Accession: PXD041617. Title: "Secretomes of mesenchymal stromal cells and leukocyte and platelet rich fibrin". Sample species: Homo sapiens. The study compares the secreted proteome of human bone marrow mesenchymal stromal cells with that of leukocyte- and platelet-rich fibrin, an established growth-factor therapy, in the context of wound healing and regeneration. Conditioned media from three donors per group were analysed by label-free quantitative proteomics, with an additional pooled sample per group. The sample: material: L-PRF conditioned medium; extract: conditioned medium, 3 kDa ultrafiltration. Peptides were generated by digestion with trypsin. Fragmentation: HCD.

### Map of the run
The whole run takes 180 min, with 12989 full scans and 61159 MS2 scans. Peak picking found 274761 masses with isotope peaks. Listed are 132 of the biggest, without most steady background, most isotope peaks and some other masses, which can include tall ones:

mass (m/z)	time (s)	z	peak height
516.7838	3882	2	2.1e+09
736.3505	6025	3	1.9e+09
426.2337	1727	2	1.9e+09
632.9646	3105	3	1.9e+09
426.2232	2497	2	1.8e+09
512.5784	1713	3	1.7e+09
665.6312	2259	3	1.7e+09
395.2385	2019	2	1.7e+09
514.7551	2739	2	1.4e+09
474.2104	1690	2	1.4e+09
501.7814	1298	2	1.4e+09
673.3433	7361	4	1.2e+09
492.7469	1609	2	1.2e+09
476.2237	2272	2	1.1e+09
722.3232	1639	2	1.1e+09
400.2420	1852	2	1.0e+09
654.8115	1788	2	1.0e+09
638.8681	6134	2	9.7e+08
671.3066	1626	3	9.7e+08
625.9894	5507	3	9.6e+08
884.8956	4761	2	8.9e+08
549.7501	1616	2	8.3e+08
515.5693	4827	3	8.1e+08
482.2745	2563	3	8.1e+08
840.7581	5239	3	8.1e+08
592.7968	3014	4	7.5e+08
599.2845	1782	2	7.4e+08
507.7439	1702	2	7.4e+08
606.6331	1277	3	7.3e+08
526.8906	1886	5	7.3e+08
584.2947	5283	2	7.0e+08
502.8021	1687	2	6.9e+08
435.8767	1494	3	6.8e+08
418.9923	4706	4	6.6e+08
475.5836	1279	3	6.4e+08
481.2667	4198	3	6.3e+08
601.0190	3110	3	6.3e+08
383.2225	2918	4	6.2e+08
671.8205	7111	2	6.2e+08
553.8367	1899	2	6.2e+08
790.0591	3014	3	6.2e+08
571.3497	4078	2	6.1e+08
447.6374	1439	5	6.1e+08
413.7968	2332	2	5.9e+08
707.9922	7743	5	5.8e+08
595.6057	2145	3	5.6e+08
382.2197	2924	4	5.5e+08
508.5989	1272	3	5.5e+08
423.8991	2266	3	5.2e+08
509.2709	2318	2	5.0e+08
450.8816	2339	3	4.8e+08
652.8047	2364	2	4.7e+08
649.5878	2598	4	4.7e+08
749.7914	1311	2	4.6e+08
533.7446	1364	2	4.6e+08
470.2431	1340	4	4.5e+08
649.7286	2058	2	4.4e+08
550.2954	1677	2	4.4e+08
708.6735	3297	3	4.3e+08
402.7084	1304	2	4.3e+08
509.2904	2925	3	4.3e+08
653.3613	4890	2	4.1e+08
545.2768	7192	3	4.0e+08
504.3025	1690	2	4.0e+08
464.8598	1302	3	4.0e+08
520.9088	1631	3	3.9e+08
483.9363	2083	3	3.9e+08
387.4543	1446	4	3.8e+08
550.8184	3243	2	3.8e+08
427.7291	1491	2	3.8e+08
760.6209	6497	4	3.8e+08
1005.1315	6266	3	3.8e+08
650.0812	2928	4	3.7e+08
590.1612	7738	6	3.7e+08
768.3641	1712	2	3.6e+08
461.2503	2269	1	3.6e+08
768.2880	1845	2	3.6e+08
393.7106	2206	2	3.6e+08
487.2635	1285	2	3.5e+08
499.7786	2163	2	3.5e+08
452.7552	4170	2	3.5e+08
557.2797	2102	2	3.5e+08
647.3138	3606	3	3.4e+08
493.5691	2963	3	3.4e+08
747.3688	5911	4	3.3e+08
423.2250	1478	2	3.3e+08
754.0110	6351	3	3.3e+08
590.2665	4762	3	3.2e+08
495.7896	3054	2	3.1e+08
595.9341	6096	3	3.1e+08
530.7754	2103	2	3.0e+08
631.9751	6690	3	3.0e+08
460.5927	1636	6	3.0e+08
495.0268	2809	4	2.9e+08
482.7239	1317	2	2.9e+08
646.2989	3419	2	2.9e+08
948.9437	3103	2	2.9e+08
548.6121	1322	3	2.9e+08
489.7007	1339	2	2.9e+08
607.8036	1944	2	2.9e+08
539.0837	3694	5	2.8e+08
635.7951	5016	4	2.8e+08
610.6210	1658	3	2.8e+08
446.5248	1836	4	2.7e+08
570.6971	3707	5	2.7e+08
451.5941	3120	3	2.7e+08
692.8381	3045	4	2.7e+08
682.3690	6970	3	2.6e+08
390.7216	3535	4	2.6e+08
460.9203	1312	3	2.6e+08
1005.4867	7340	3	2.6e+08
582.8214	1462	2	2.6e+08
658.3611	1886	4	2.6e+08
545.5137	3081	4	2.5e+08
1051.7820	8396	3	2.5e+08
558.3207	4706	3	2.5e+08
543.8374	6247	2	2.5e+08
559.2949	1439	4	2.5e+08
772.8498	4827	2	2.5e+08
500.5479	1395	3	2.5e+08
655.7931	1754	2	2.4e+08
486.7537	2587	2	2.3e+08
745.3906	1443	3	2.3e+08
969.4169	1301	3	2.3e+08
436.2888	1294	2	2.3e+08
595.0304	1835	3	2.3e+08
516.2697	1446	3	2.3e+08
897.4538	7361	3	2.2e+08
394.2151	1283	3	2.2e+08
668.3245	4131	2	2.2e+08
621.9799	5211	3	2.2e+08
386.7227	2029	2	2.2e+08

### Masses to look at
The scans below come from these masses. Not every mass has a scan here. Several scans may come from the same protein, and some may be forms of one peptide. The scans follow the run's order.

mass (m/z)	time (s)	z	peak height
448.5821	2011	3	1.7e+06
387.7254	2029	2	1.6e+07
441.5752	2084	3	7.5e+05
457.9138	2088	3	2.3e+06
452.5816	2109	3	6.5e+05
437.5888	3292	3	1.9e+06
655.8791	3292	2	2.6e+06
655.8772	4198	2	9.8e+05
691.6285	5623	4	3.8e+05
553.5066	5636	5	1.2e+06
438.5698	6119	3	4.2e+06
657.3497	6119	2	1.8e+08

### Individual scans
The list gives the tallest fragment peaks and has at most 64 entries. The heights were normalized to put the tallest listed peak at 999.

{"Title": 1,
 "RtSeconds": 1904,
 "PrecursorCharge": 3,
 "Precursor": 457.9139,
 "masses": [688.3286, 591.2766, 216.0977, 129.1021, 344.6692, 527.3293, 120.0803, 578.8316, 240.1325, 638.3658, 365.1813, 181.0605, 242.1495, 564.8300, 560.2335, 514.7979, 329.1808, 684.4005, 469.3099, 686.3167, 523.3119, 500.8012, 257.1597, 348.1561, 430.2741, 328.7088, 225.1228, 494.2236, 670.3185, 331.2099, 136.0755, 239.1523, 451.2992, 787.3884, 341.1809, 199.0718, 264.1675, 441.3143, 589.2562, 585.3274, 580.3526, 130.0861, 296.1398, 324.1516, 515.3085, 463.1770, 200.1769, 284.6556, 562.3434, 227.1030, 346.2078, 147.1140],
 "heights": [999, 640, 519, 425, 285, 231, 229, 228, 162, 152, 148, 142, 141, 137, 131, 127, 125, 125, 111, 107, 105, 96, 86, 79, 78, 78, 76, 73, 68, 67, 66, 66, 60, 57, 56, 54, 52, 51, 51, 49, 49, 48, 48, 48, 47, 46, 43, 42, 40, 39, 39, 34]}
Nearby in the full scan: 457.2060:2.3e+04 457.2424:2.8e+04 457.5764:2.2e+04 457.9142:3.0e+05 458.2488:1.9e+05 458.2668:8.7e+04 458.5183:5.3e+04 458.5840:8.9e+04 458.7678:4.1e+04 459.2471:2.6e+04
Peaks accounted for:
- 688.3286: y5
- 591.2766: y4
- 216.0977: b2
- 129.1021: y1-H2O
- 344.6692: y5²⁺
- 578.8316: y9²⁺
- 365.1813: y2
- 242.1495: int(QL)
- 329.1808: b3
- 684.4005: b6
- 469.3099: int(LQKV)
- 257.1597: int(QK)
- 348.1561: y2-NH3
- 494.2236: y3
- 670.3185: y5-H2O
- 787.3884: y6
- 199.0718: b2-NH3
- 585.3274: b5
- 130.0861: y1-NH3
- 296.1398: y4²⁺
- 284.6556: b5-NH3²⁺
- 227.1030: int(PE)
- 147.1140: y1
Candidate sequences:
1) SQLQKVPPEW[Dioxidation]K, highly likely

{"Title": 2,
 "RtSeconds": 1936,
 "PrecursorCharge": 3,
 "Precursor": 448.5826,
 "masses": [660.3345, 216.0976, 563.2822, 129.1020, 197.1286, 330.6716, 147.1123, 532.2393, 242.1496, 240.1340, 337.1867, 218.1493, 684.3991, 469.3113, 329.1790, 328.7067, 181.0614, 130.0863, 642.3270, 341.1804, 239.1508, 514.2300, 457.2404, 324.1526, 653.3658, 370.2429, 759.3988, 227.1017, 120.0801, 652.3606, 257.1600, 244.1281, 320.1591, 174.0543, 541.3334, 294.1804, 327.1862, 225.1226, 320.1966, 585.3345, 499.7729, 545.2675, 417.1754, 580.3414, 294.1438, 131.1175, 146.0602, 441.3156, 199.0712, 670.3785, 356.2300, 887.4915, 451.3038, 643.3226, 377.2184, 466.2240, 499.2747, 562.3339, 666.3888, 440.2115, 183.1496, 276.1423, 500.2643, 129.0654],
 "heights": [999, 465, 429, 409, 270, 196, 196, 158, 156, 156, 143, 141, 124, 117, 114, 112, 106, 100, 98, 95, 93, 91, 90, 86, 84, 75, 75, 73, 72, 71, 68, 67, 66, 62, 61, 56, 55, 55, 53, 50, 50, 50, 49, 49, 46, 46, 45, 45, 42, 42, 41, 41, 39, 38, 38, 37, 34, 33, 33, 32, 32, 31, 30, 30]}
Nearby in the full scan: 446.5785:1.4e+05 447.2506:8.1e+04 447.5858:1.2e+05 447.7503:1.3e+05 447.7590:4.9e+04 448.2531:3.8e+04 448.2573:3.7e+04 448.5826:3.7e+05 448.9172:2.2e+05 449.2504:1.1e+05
Relative to scan 1, this peptide measures about 27.99 Da lighter. Recurring here: that scan's b2, b3, b5, b6 and y1. Shifted by that mass, divided by the ion's charge: scan 1's y2 to 337.1867, y3 to 466.2240, y4 to 563.2822, y5 to 660.3345, y5²⁺ to 330.6716.
Peaks accounted for:
- 660.3345: y5
- 216.0976: b2
- 563.2822: y4
- 129.1020: y1-H2O
- 197.1286: int(VP)
- 330.6716: y5²⁺
- 147.1123: y1
- 242.1496: int(QL)
- 337.1867: y2
- 684.3991: b6
- 469.3113: int(LQKV)
- 329.1790: b3
- 130.0863: y1-NH3
- 642.3270: y5-H2O
- 514.2300: int(PPEW[Trp->Kynurenin])
- 457.2404: b4
- 324.1526: int(PPE)
- 370.2429: int(LQK)
- 759.3988: y6
- 227.1017: int(PE)
- 257.1600: int(QK)
- 320.1591: y2-NH3
- 294.1804: int(VPP)
- 585.3345: b5
- 499.7729: y8-NH3²⁺
- 545.2675: y4-H2O
- 417.1754: int(PEW[Trp->Kynurenin])
- 199.0712: b2-NH3
- 356.2300: int(QKV)
- 887.4915: y7
- 466.2240: y3
- 499.2747: y8-H2O²⁺
- 666.3888: b6-H2O
- 440.2115: b4-NH3
Candidate sequences:
1) SQLQKVPPEW[Trp->Kynurenin]K, highly likely

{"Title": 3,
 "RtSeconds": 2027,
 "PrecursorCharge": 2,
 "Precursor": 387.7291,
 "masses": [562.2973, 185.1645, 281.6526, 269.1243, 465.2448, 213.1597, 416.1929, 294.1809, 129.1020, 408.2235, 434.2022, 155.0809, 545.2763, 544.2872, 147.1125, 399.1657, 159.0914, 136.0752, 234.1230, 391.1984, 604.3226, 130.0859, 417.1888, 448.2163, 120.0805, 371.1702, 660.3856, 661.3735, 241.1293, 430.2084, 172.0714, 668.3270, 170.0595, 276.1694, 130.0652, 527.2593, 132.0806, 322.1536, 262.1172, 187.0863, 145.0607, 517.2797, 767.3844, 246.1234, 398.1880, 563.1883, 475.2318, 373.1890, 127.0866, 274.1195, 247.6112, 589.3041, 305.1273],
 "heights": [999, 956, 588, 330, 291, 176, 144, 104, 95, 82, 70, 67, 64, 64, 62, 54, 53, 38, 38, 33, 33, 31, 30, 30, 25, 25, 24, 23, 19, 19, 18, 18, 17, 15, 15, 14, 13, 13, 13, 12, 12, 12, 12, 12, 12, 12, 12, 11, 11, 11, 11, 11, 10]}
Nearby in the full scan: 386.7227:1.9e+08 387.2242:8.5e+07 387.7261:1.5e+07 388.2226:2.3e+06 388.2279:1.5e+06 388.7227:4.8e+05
Peaks accounted for:
- 562.2973: y5
- 185.1645: a2
- 281.6526: y5²⁺
- 269.1243: int(PGN)
- 465.2448: y4
- 213.1597: b2
- 416.1929: int(PGNF)
- 294.1809: y2
- 129.1020: y1-H2O
- 408.2235: y3
- 155.0809: int(PG)
- 545.2763: y5-NH3
- 147.1125: y1
- 234.1230: int(NF-CO)
- 391.1984: y3-NH3
- 130.0859: y1-NH3
- 448.2163: y4-NH3
- 120.0805: imm F
- 172.0714: int(GN)
- 276.1694: y2-H2O
- 262.1172: int(NF)
- 127.0866: int(PG-CO)
Candidate sequences:
1) LVPGNFK, almost certain

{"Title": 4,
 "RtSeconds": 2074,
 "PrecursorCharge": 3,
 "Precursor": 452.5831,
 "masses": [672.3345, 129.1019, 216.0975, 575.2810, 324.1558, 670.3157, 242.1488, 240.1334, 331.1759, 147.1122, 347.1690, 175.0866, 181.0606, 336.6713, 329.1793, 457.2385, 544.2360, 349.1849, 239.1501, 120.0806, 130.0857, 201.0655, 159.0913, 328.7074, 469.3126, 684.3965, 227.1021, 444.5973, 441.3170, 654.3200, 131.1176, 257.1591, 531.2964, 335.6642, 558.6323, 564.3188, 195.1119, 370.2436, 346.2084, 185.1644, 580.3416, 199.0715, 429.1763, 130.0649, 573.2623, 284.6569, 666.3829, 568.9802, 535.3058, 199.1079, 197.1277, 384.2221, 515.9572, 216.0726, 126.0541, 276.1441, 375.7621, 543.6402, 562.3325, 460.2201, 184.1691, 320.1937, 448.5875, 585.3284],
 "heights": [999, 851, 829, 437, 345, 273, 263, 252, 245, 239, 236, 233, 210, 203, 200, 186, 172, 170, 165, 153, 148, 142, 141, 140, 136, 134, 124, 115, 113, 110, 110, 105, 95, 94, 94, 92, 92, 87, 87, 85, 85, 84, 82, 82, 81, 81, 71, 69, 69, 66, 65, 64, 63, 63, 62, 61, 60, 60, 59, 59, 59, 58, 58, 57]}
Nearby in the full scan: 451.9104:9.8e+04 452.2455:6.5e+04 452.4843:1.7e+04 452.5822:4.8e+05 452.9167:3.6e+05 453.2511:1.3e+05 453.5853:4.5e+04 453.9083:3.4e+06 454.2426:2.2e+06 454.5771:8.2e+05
Relative to scan 2, this peptide measures about 12.00 Da heavier. Shared peaks include scan 2's b2, b3, b4, b5, b6 and y1. Moved by the same mass, divided by the ion's charge: scan 2's y2 to 349.1849, y4 to 575.2810, y5 to 672.3345, y5²⁺ to 336.6713.
Peaks accounted for:
- 672.3345: y5
- 129.1019: y1-H2O
- 216.0975: b2
- 575.2810: y4
- 324.1558: int(PPE)
- 331.1759: y2-H2O
- 147.1122: y1
- 336.6713: y5²⁺
- 329.1793: b3
- 457.2385: b4
- 349.1849: y2
- 130.0857: y1-NH3
- 159.0913: imm W
- 469.3126: int(LQKV)
- 684.3965: b6
- 654.3200: y5-H2O
- 370.2436: int(LQK)
- 199.0715: b2-NH3
- 429.1763: int(PEW[Oxidation])
- 284.6569: b5-NH3²⁺
- 666.3829: b6-H2O
- 460.2201: y3-H2O
- 585.3284: b5
Candidate sequences:
1) SQLQKVPPEW[Oxidation]K, more likely than not

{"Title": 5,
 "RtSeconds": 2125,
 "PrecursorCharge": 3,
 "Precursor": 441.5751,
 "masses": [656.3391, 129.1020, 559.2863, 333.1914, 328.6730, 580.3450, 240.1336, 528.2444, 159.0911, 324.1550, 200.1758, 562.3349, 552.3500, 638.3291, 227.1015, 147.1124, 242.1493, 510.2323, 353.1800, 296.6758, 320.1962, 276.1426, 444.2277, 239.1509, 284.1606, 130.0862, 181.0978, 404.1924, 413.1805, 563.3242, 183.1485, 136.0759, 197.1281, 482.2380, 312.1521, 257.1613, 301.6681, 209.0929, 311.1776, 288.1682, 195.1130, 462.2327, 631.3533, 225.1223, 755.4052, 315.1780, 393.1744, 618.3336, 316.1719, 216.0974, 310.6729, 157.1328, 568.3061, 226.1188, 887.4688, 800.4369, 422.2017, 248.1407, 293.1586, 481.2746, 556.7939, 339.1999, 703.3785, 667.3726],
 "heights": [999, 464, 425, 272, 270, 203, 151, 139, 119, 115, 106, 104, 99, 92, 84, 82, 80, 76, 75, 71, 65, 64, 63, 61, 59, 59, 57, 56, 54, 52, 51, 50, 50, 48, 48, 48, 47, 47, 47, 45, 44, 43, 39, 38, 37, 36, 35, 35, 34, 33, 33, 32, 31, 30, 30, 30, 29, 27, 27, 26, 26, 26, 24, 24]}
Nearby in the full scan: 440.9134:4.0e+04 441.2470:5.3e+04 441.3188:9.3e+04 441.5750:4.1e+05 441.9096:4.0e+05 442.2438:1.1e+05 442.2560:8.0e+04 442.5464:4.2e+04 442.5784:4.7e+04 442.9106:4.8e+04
Peaks accounted for:
- 656.3391: y5
- 129.1020: y1-H2O
- 559.2863: y4
- 333.1914: y2
- 328.6730: y5²⁺
- 240.1336: int(Q[Ammonia-loss]K)
- 159.0911: imm W
- 324.1550: int(PPE)
- 638.3291: y5-H2O
- 227.1015: int(PE)
- 147.1124: y1
- 242.1493: int(QL)
- 510.2323: int(PPEW)
- 353.1800: int(QLQ[Ammonia-loss])
- 276.1426: b5-NH3²⁺
- 444.2277: y3-H2O
- 130.0862: y1-NH3
- 413.1805: int(PEW)
- 197.1281: int(VP)
- 312.1521: b3-NH3
- 209.0929: int(PE-H2O)
- 195.1130: int(PP)
- 462.2327: y3
- 225.1223: int(LQ[Ammonia-loss])
- 755.4052: y6
- 315.1780: y2-H2O
- 216.0974: b2
- 568.3061: b5
- 422.2017: b4-H2O
- 481.2746: int(QLQ[Ammonia-loss]K)
- 339.1999: int(Q[Ammonia-loss]KV)
- 667.3726: b6
Candidate sequences:
1) SQLQ[Ammonia-loss]KVPPEWK, about even
2) SQ[Ammonia-loss]LQKVPPEWK, less likely
Localization is not certain.

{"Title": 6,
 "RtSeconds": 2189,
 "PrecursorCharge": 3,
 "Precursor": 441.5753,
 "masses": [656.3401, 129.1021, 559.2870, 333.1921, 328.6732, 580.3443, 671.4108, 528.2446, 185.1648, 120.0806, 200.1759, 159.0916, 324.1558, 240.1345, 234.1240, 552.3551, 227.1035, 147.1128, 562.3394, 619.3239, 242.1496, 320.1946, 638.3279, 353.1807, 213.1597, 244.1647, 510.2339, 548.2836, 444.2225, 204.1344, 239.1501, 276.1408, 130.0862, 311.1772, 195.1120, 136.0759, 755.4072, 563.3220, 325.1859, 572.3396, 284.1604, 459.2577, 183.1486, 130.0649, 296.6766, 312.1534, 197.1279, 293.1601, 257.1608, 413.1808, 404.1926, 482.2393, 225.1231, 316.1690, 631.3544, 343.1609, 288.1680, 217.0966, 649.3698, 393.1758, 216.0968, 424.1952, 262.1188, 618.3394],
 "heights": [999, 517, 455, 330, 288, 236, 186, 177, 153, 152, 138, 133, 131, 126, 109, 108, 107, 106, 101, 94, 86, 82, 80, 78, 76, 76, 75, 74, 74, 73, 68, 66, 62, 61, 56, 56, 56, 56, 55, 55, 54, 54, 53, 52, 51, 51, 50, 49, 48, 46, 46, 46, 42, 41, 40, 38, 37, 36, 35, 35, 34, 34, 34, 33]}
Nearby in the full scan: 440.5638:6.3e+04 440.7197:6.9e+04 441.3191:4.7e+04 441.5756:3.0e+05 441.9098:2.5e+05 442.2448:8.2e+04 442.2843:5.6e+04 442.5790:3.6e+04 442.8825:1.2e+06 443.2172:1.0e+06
Peaks accounted for:
- 656.3401: y5
- 129.1021: y1-H2O
- 559.2870: y4
- 333.1921: y2
- 328.6732: y5²⁺
- 159.0916: imm W
- 324.1558: int(PPE)
- 240.1345: int(Q[Ammonia-loss]K)
- 227.1035: int(PE)
- 147.1128: y1
- 242.1496: int(QL)
- 638.3279: y5-H2O
- 353.1807: int(QLQ[Ammonia-loss])
- 510.2339: int(PPEW)
- 444.2225: y3-H2O
- 276.1408: b5-NH3²⁺
- 130.0862: y1-NH3
- 195.1120: int(PP)
- 755.4072: y6
- 325.1859: b6-H2O²⁺
- 312.1534: b3-NH3
- 197.1279: int(VP)
- 413.1808: int(PEW)
- 225.1231: int(LQ[Ammonia-loss])
- 316.1690: y2-NH3
- 649.3698: b6-H2O
- 216.0968: b2
- 618.3394: y10²⁺
Candidate sequences:
1) SQLQ[Ammonia-loss]KVPPEWK, about even
2) SQ[Ammonia-loss]LQKVPPEWK, less likely
Localization is not certain.

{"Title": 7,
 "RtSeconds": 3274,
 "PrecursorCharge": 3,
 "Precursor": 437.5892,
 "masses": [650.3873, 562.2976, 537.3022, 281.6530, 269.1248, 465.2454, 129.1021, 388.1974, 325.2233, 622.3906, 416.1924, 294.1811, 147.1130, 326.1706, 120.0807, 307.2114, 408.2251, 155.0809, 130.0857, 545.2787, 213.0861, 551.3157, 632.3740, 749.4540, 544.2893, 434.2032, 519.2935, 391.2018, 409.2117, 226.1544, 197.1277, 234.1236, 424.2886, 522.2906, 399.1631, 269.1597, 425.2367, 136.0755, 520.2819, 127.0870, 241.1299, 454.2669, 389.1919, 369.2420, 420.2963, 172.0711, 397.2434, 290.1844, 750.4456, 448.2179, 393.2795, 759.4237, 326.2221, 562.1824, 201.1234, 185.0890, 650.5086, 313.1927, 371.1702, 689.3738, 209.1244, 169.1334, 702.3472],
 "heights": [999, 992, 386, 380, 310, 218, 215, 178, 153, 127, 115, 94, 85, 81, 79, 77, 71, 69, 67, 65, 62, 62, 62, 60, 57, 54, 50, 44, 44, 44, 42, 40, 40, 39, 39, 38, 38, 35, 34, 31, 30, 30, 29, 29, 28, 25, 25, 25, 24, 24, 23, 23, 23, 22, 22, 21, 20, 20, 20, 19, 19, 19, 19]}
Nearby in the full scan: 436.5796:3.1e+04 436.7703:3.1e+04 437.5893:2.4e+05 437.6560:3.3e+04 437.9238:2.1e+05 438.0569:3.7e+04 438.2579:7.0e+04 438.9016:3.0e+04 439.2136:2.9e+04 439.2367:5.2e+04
Against scan 3, the neutral mass is about 536.30 Da heavier. Recurring here: scan 3's y1, y2, y3, y4, y5 and y5²⁺. Shifted by that mass: scan 3's b2 to 749.4540 (b7 here).
Peaks accounted for:
- 650.3873: b6
- 562.2976: y5
- 537.3022: b5
- 281.6530: y5²⁺
- 269.1248: int(PGN)
- 465.2454: y4
- 129.1021: y1-H2O
- 325.2233: b3
- 622.3906: a6
- 416.1924: int(PGNF)
- 294.1811: y2
- 147.1130: y1
- 326.1706: int(PDL)
- 120.0807: imm F
- 307.2114: b3-H2O
- 408.2251: y3
- 155.0809: int(PG)
- 130.0857: y1-NH3
- 213.0861: int(PD)
- 632.3740: b6-H2O
- 749.4540: b7
- 519.2935: b5-H2O
- 391.2018: y3-NH3
- 226.1544: b2
- 197.1277: int(PV)
- 522.2906: int(PVPDL)
- 425.2367: int(VPDL)
- 520.2819: b5-NH3
- 127.0870: int(PG-CO)
- 172.0711: int(GN)
- 448.2179: y4-NH3
- 169.1334: int(PV-CO)
Candidate sequences:
1) KPVPDLVPGNFK, almost certain

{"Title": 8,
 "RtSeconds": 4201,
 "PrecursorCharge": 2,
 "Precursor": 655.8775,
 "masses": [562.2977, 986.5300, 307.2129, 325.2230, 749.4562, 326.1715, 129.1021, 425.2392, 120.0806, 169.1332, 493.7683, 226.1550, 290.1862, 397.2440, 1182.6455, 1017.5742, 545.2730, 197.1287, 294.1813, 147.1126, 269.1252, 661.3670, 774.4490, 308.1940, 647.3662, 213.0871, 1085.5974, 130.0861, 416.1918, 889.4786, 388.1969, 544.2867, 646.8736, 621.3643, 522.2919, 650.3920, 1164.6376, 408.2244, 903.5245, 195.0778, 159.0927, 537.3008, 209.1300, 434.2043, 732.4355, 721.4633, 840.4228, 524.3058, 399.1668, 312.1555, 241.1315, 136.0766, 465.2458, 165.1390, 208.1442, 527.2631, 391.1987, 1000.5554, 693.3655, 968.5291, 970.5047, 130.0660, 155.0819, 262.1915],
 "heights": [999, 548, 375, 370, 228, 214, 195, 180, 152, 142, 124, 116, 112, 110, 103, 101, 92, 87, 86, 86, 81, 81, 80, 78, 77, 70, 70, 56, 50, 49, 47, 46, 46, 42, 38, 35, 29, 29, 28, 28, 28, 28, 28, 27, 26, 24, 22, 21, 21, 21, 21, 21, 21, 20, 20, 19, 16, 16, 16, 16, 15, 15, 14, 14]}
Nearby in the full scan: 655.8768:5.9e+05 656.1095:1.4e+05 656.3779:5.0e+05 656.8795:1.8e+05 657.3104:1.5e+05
The same neutral mass as scan 7, in a different charge state, but 15 min later. Shared peaks include scan 7's b5, b6, b7, y1, y2, y3, y4 and y5.
Peaks accounted for:
- 562.2977: y5
- 986.5300: y9
- 307.2129: b3-H2O
- 325.2230: b3
- 749.4562: b7
- 326.1715: int(PDL)
- 129.1021: y1-H2O
- 425.2392: int(VPDL)
- 120.0806: imm F
- 169.1332: int(PV-CO)
- 493.7683: y9²⁺
- 226.1550: b2
- 1182.6455: y11
- 1017.5742: b10
- 545.2730: y5-NH3
- 197.1287: int(PV)
- 294.1813: y2
- 147.1126: y1
- 269.1252: int(PGN)
- 661.3670: y6
- 774.4490: y7
- 308.1940: b3-NH3
- 647.3662: p-NH3²⁺
- 213.0871: int(PD)
- 1085.5974: y10
- 130.0861: y1-NH3
- 416.1918: int(PGNF)
- 889.4786: y8
- 646.8736: p-H2O²⁺
- 621.3643: int(PVPDLV)
- 522.2919: int(PVPDL)
- 650.3920: b6
- 1164.6376: b11
- 408.2244: y3
- 903.5245: b9
- 537.3008: b5
- 209.1300: b2-NH3
- 732.4355: b7-NH3
- 721.4633: a7
- 312.1555: int(VPD)
- 465.2458: y4
- 208.1442: b2-H2O
- 391.1987: y3-NH3
- 155.0819: int(PG)
Candidate sequences:
1) KPVPDLVPGNFK, almost certain

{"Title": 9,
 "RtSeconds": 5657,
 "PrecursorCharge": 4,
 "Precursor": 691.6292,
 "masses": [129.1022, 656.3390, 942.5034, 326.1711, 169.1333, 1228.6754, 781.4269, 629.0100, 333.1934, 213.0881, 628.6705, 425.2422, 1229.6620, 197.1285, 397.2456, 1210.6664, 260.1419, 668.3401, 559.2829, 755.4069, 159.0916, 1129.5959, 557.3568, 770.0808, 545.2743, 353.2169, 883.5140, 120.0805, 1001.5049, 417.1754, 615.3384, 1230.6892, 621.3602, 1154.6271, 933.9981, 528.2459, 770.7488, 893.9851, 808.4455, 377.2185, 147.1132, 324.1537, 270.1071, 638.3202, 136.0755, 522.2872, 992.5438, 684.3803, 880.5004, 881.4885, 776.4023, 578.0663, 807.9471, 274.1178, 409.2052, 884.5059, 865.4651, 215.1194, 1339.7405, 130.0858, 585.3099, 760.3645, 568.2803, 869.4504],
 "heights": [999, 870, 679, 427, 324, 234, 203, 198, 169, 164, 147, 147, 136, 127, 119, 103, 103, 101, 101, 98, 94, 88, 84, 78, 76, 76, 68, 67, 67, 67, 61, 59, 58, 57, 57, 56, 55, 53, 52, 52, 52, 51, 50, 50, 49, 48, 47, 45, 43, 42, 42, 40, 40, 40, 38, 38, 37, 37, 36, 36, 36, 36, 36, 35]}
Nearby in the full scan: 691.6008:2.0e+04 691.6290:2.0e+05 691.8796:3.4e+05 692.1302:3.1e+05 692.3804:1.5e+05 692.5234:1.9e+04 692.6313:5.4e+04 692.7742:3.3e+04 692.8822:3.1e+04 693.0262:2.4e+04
Peaks accounted for:
- 129.1022: y1-H2O
- 656.3390: y5
- 942.5034: y16²⁺
- 326.1711: int(PDL)
- 169.1333: int(PV-CO)
- 781.4269: b7
- 629.0100: y16³⁺ iso1
- 333.1934: y2
- 213.0881: int(PD)
- 628.6705: y16³⁺
- 425.2422: int(VPDL)
- 197.1285: int(PV)
- 260.1419: b2
- 668.3401: b6
- 559.2829: y4
- 755.4069: y6
- 159.0916: imm W
- 770.0808: y20³⁺
- 545.2743: int(PGN[Deamidated]FK)
- 883.5140: y7
- 120.0805: imm F
- 417.1754: int(PGN[Deamidated]F)
- 621.3602: int(PVPDLV)
- 1154.6271: y20²⁺
- 933.9981: y16-NH3²⁺
- 893.9851: y15²⁺
- 808.4455: y13²⁺ iso1
- 147.1132: y1
- 324.1537: int(PPE)
- 270.1071: int(PGN[Deamidated])
- 638.3202: y5-H2O
- 880.5004: b8
- 807.9471: y13²⁺
- 409.2052: int(PVPD)
- 865.4651: y14²⁺
- 1339.7405: y11
- 130.0858: y1-NH3
Candidate sequences:
1) MKPVPDLVPGN[Deamidated]FKSQLQKVPPEWK, more likely than not
2) MKPVPDLVPGNFKSQ[Deamidated]LQKVPPEWK, less likely
3) MKPVPDLVPGNFKSQLQ[Deamidated]KVPPEWK, less likely
Localization is not certain.

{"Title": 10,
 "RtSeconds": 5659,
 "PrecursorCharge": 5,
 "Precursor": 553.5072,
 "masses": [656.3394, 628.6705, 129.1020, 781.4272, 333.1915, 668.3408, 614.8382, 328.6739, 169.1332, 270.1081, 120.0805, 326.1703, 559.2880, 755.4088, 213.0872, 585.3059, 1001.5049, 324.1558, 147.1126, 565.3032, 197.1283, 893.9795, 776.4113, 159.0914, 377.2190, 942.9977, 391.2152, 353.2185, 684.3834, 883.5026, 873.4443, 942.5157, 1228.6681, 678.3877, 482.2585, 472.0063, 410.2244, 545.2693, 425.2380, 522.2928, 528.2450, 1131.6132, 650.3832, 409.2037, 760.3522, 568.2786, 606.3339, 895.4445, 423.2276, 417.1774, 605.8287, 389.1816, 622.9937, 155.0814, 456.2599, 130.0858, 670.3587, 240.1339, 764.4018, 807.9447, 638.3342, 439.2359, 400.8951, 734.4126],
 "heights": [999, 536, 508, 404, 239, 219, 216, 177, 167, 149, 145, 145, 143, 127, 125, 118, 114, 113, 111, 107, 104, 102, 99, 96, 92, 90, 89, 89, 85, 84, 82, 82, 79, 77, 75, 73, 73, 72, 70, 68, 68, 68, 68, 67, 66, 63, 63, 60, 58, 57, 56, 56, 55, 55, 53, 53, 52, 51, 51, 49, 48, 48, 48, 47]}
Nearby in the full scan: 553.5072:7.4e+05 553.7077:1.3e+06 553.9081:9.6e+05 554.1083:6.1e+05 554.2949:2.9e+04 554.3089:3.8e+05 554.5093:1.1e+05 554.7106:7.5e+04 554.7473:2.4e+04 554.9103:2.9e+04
Peaks accounted for:
- 656.3394: y5
- 628.6705: y16³⁺
- 129.1020: y1-H2O
- 781.4272: b7
- 333.1915: y2
- 668.3408: b6
- 328.6739: y5²⁺
- 169.1332: int(PV-CO)
- 270.1081: int(PGN[Deamidated])
- 120.0805: imm F
- 326.1703: int(PDL)
- 559.2880: y4
- 755.4088: y6
- 213.0872: int(PD)
- 324.1558: int(PPE)
- 147.1126: y1
- 197.1283: int(PV)
- 893.9795: y15²⁺
- 159.0914: imm W
- 391.2152: b7²⁺
- 883.5026: y7
- 942.5157: y16²⁺
- 545.2693: int(PGN[Deamidated]FK)
- 425.2380: int(VPDL)
- 522.2928: int(PVPDL)
- 417.1774: int(PGN[Deamidated]F)
- 155.0814: int(PG)
- 456.2599: b4
- 130.0858: y1-NH3
- 764.4018: b7-NH3
- 807.9447: y13²⁺
- 638.3342: y5-H2O
- 439.2359: b4-NH3
- 734.4126: y12²⁺
Candidate sequences:
1) MKPVPDLVPGN[Deamidated]FKSQLQKVPPEWK, about even
2) MKPVPDLVPGNFKSQLQKVPPEWK selected as M+1, about even
The extra dalton could be deamidation or an isotope peak.

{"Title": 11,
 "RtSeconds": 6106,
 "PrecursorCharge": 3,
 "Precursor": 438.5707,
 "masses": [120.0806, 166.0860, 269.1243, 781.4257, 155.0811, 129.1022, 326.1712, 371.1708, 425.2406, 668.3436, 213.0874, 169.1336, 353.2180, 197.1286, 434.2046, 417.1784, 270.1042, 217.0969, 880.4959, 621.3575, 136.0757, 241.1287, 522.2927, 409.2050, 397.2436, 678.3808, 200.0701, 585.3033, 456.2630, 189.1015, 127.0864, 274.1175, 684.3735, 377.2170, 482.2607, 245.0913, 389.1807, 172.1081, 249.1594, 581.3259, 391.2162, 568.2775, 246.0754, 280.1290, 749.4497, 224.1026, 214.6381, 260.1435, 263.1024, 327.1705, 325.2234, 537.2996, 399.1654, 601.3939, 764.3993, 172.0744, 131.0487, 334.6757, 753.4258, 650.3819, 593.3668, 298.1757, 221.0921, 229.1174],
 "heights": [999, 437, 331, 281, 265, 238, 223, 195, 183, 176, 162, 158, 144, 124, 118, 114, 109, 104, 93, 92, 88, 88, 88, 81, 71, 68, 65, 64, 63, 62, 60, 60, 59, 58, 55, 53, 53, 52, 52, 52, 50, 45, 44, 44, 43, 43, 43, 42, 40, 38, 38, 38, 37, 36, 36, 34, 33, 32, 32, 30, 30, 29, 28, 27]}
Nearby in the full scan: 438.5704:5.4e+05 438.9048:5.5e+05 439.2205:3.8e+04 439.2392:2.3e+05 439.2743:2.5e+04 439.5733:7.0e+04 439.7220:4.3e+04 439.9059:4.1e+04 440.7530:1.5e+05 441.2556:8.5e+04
Peaks accounted for:
- 120.0806: imm F
- 166.0860: y1
- 269.1243: int(PGN)
- 781.4257: b7
- 326.1712: int(PDL)
- 425.2406: int(VPDL)
- 668.3436: b6
- 434.2046: y4
- 417.1784: y4-NH3
- 880.4959: b8
- 621.3575: int(PVPDLV)
- 522.2927: int(PVPDL)
- 409.2050: int(PVPD)
- 456.2630: b4
- 391.2162: b7²⁺
- 280.1290: y2
- 260.1435: b2
- 263.1024: y2-NH3
- 325.2234: int(KPV)
- 764.3993: b7-NH3
- 334.6757: b6²⁺
Candidate sequences:
1) MKPVPDLVPGNF, almost certain

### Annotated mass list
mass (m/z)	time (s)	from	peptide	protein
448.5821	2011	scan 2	SQLQKVPPEW[Trp->Kynurenin]K	FGA
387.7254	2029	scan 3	LVPGNFK	FGA
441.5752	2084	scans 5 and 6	SQLQ[Ammonia-loss]KVPPEWK (uncertain)	FGA, if the peptide is right
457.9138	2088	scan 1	SQLQKVPPEW[Dioxidation]K	FGA
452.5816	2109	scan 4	SQLQKVPPEW[Oxidation]K (uncertain)	FGA, if the peptide is right
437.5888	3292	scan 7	KPVPDLVPGNFK	FGA
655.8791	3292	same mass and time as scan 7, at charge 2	KPVPDLVPGNFK	FGA
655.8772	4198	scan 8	KPVPDLVPGNFK	FGA
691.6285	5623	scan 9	MKPVPDLVPGN[Deamidated]FKSQLQKVPPEWK (site uncertain)	FGA
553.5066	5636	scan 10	MKPVPDLVPGN[Deamidated]FKSQLQKVPPEWK (uncertain)	FGA
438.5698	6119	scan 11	MKPVPDLVPGNF	FGA
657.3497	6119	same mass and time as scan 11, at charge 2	MKPVPDLVPGNF	FGA

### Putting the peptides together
- Scans 1, 2, 3, 7, 8, 9, 10 and 11: 5 peptides of Fibrinogen alpha chain (FGA, P02671). These scans cover residues 226-249 of its 866 residues. Scans 4, 5 and 6 may belong here too.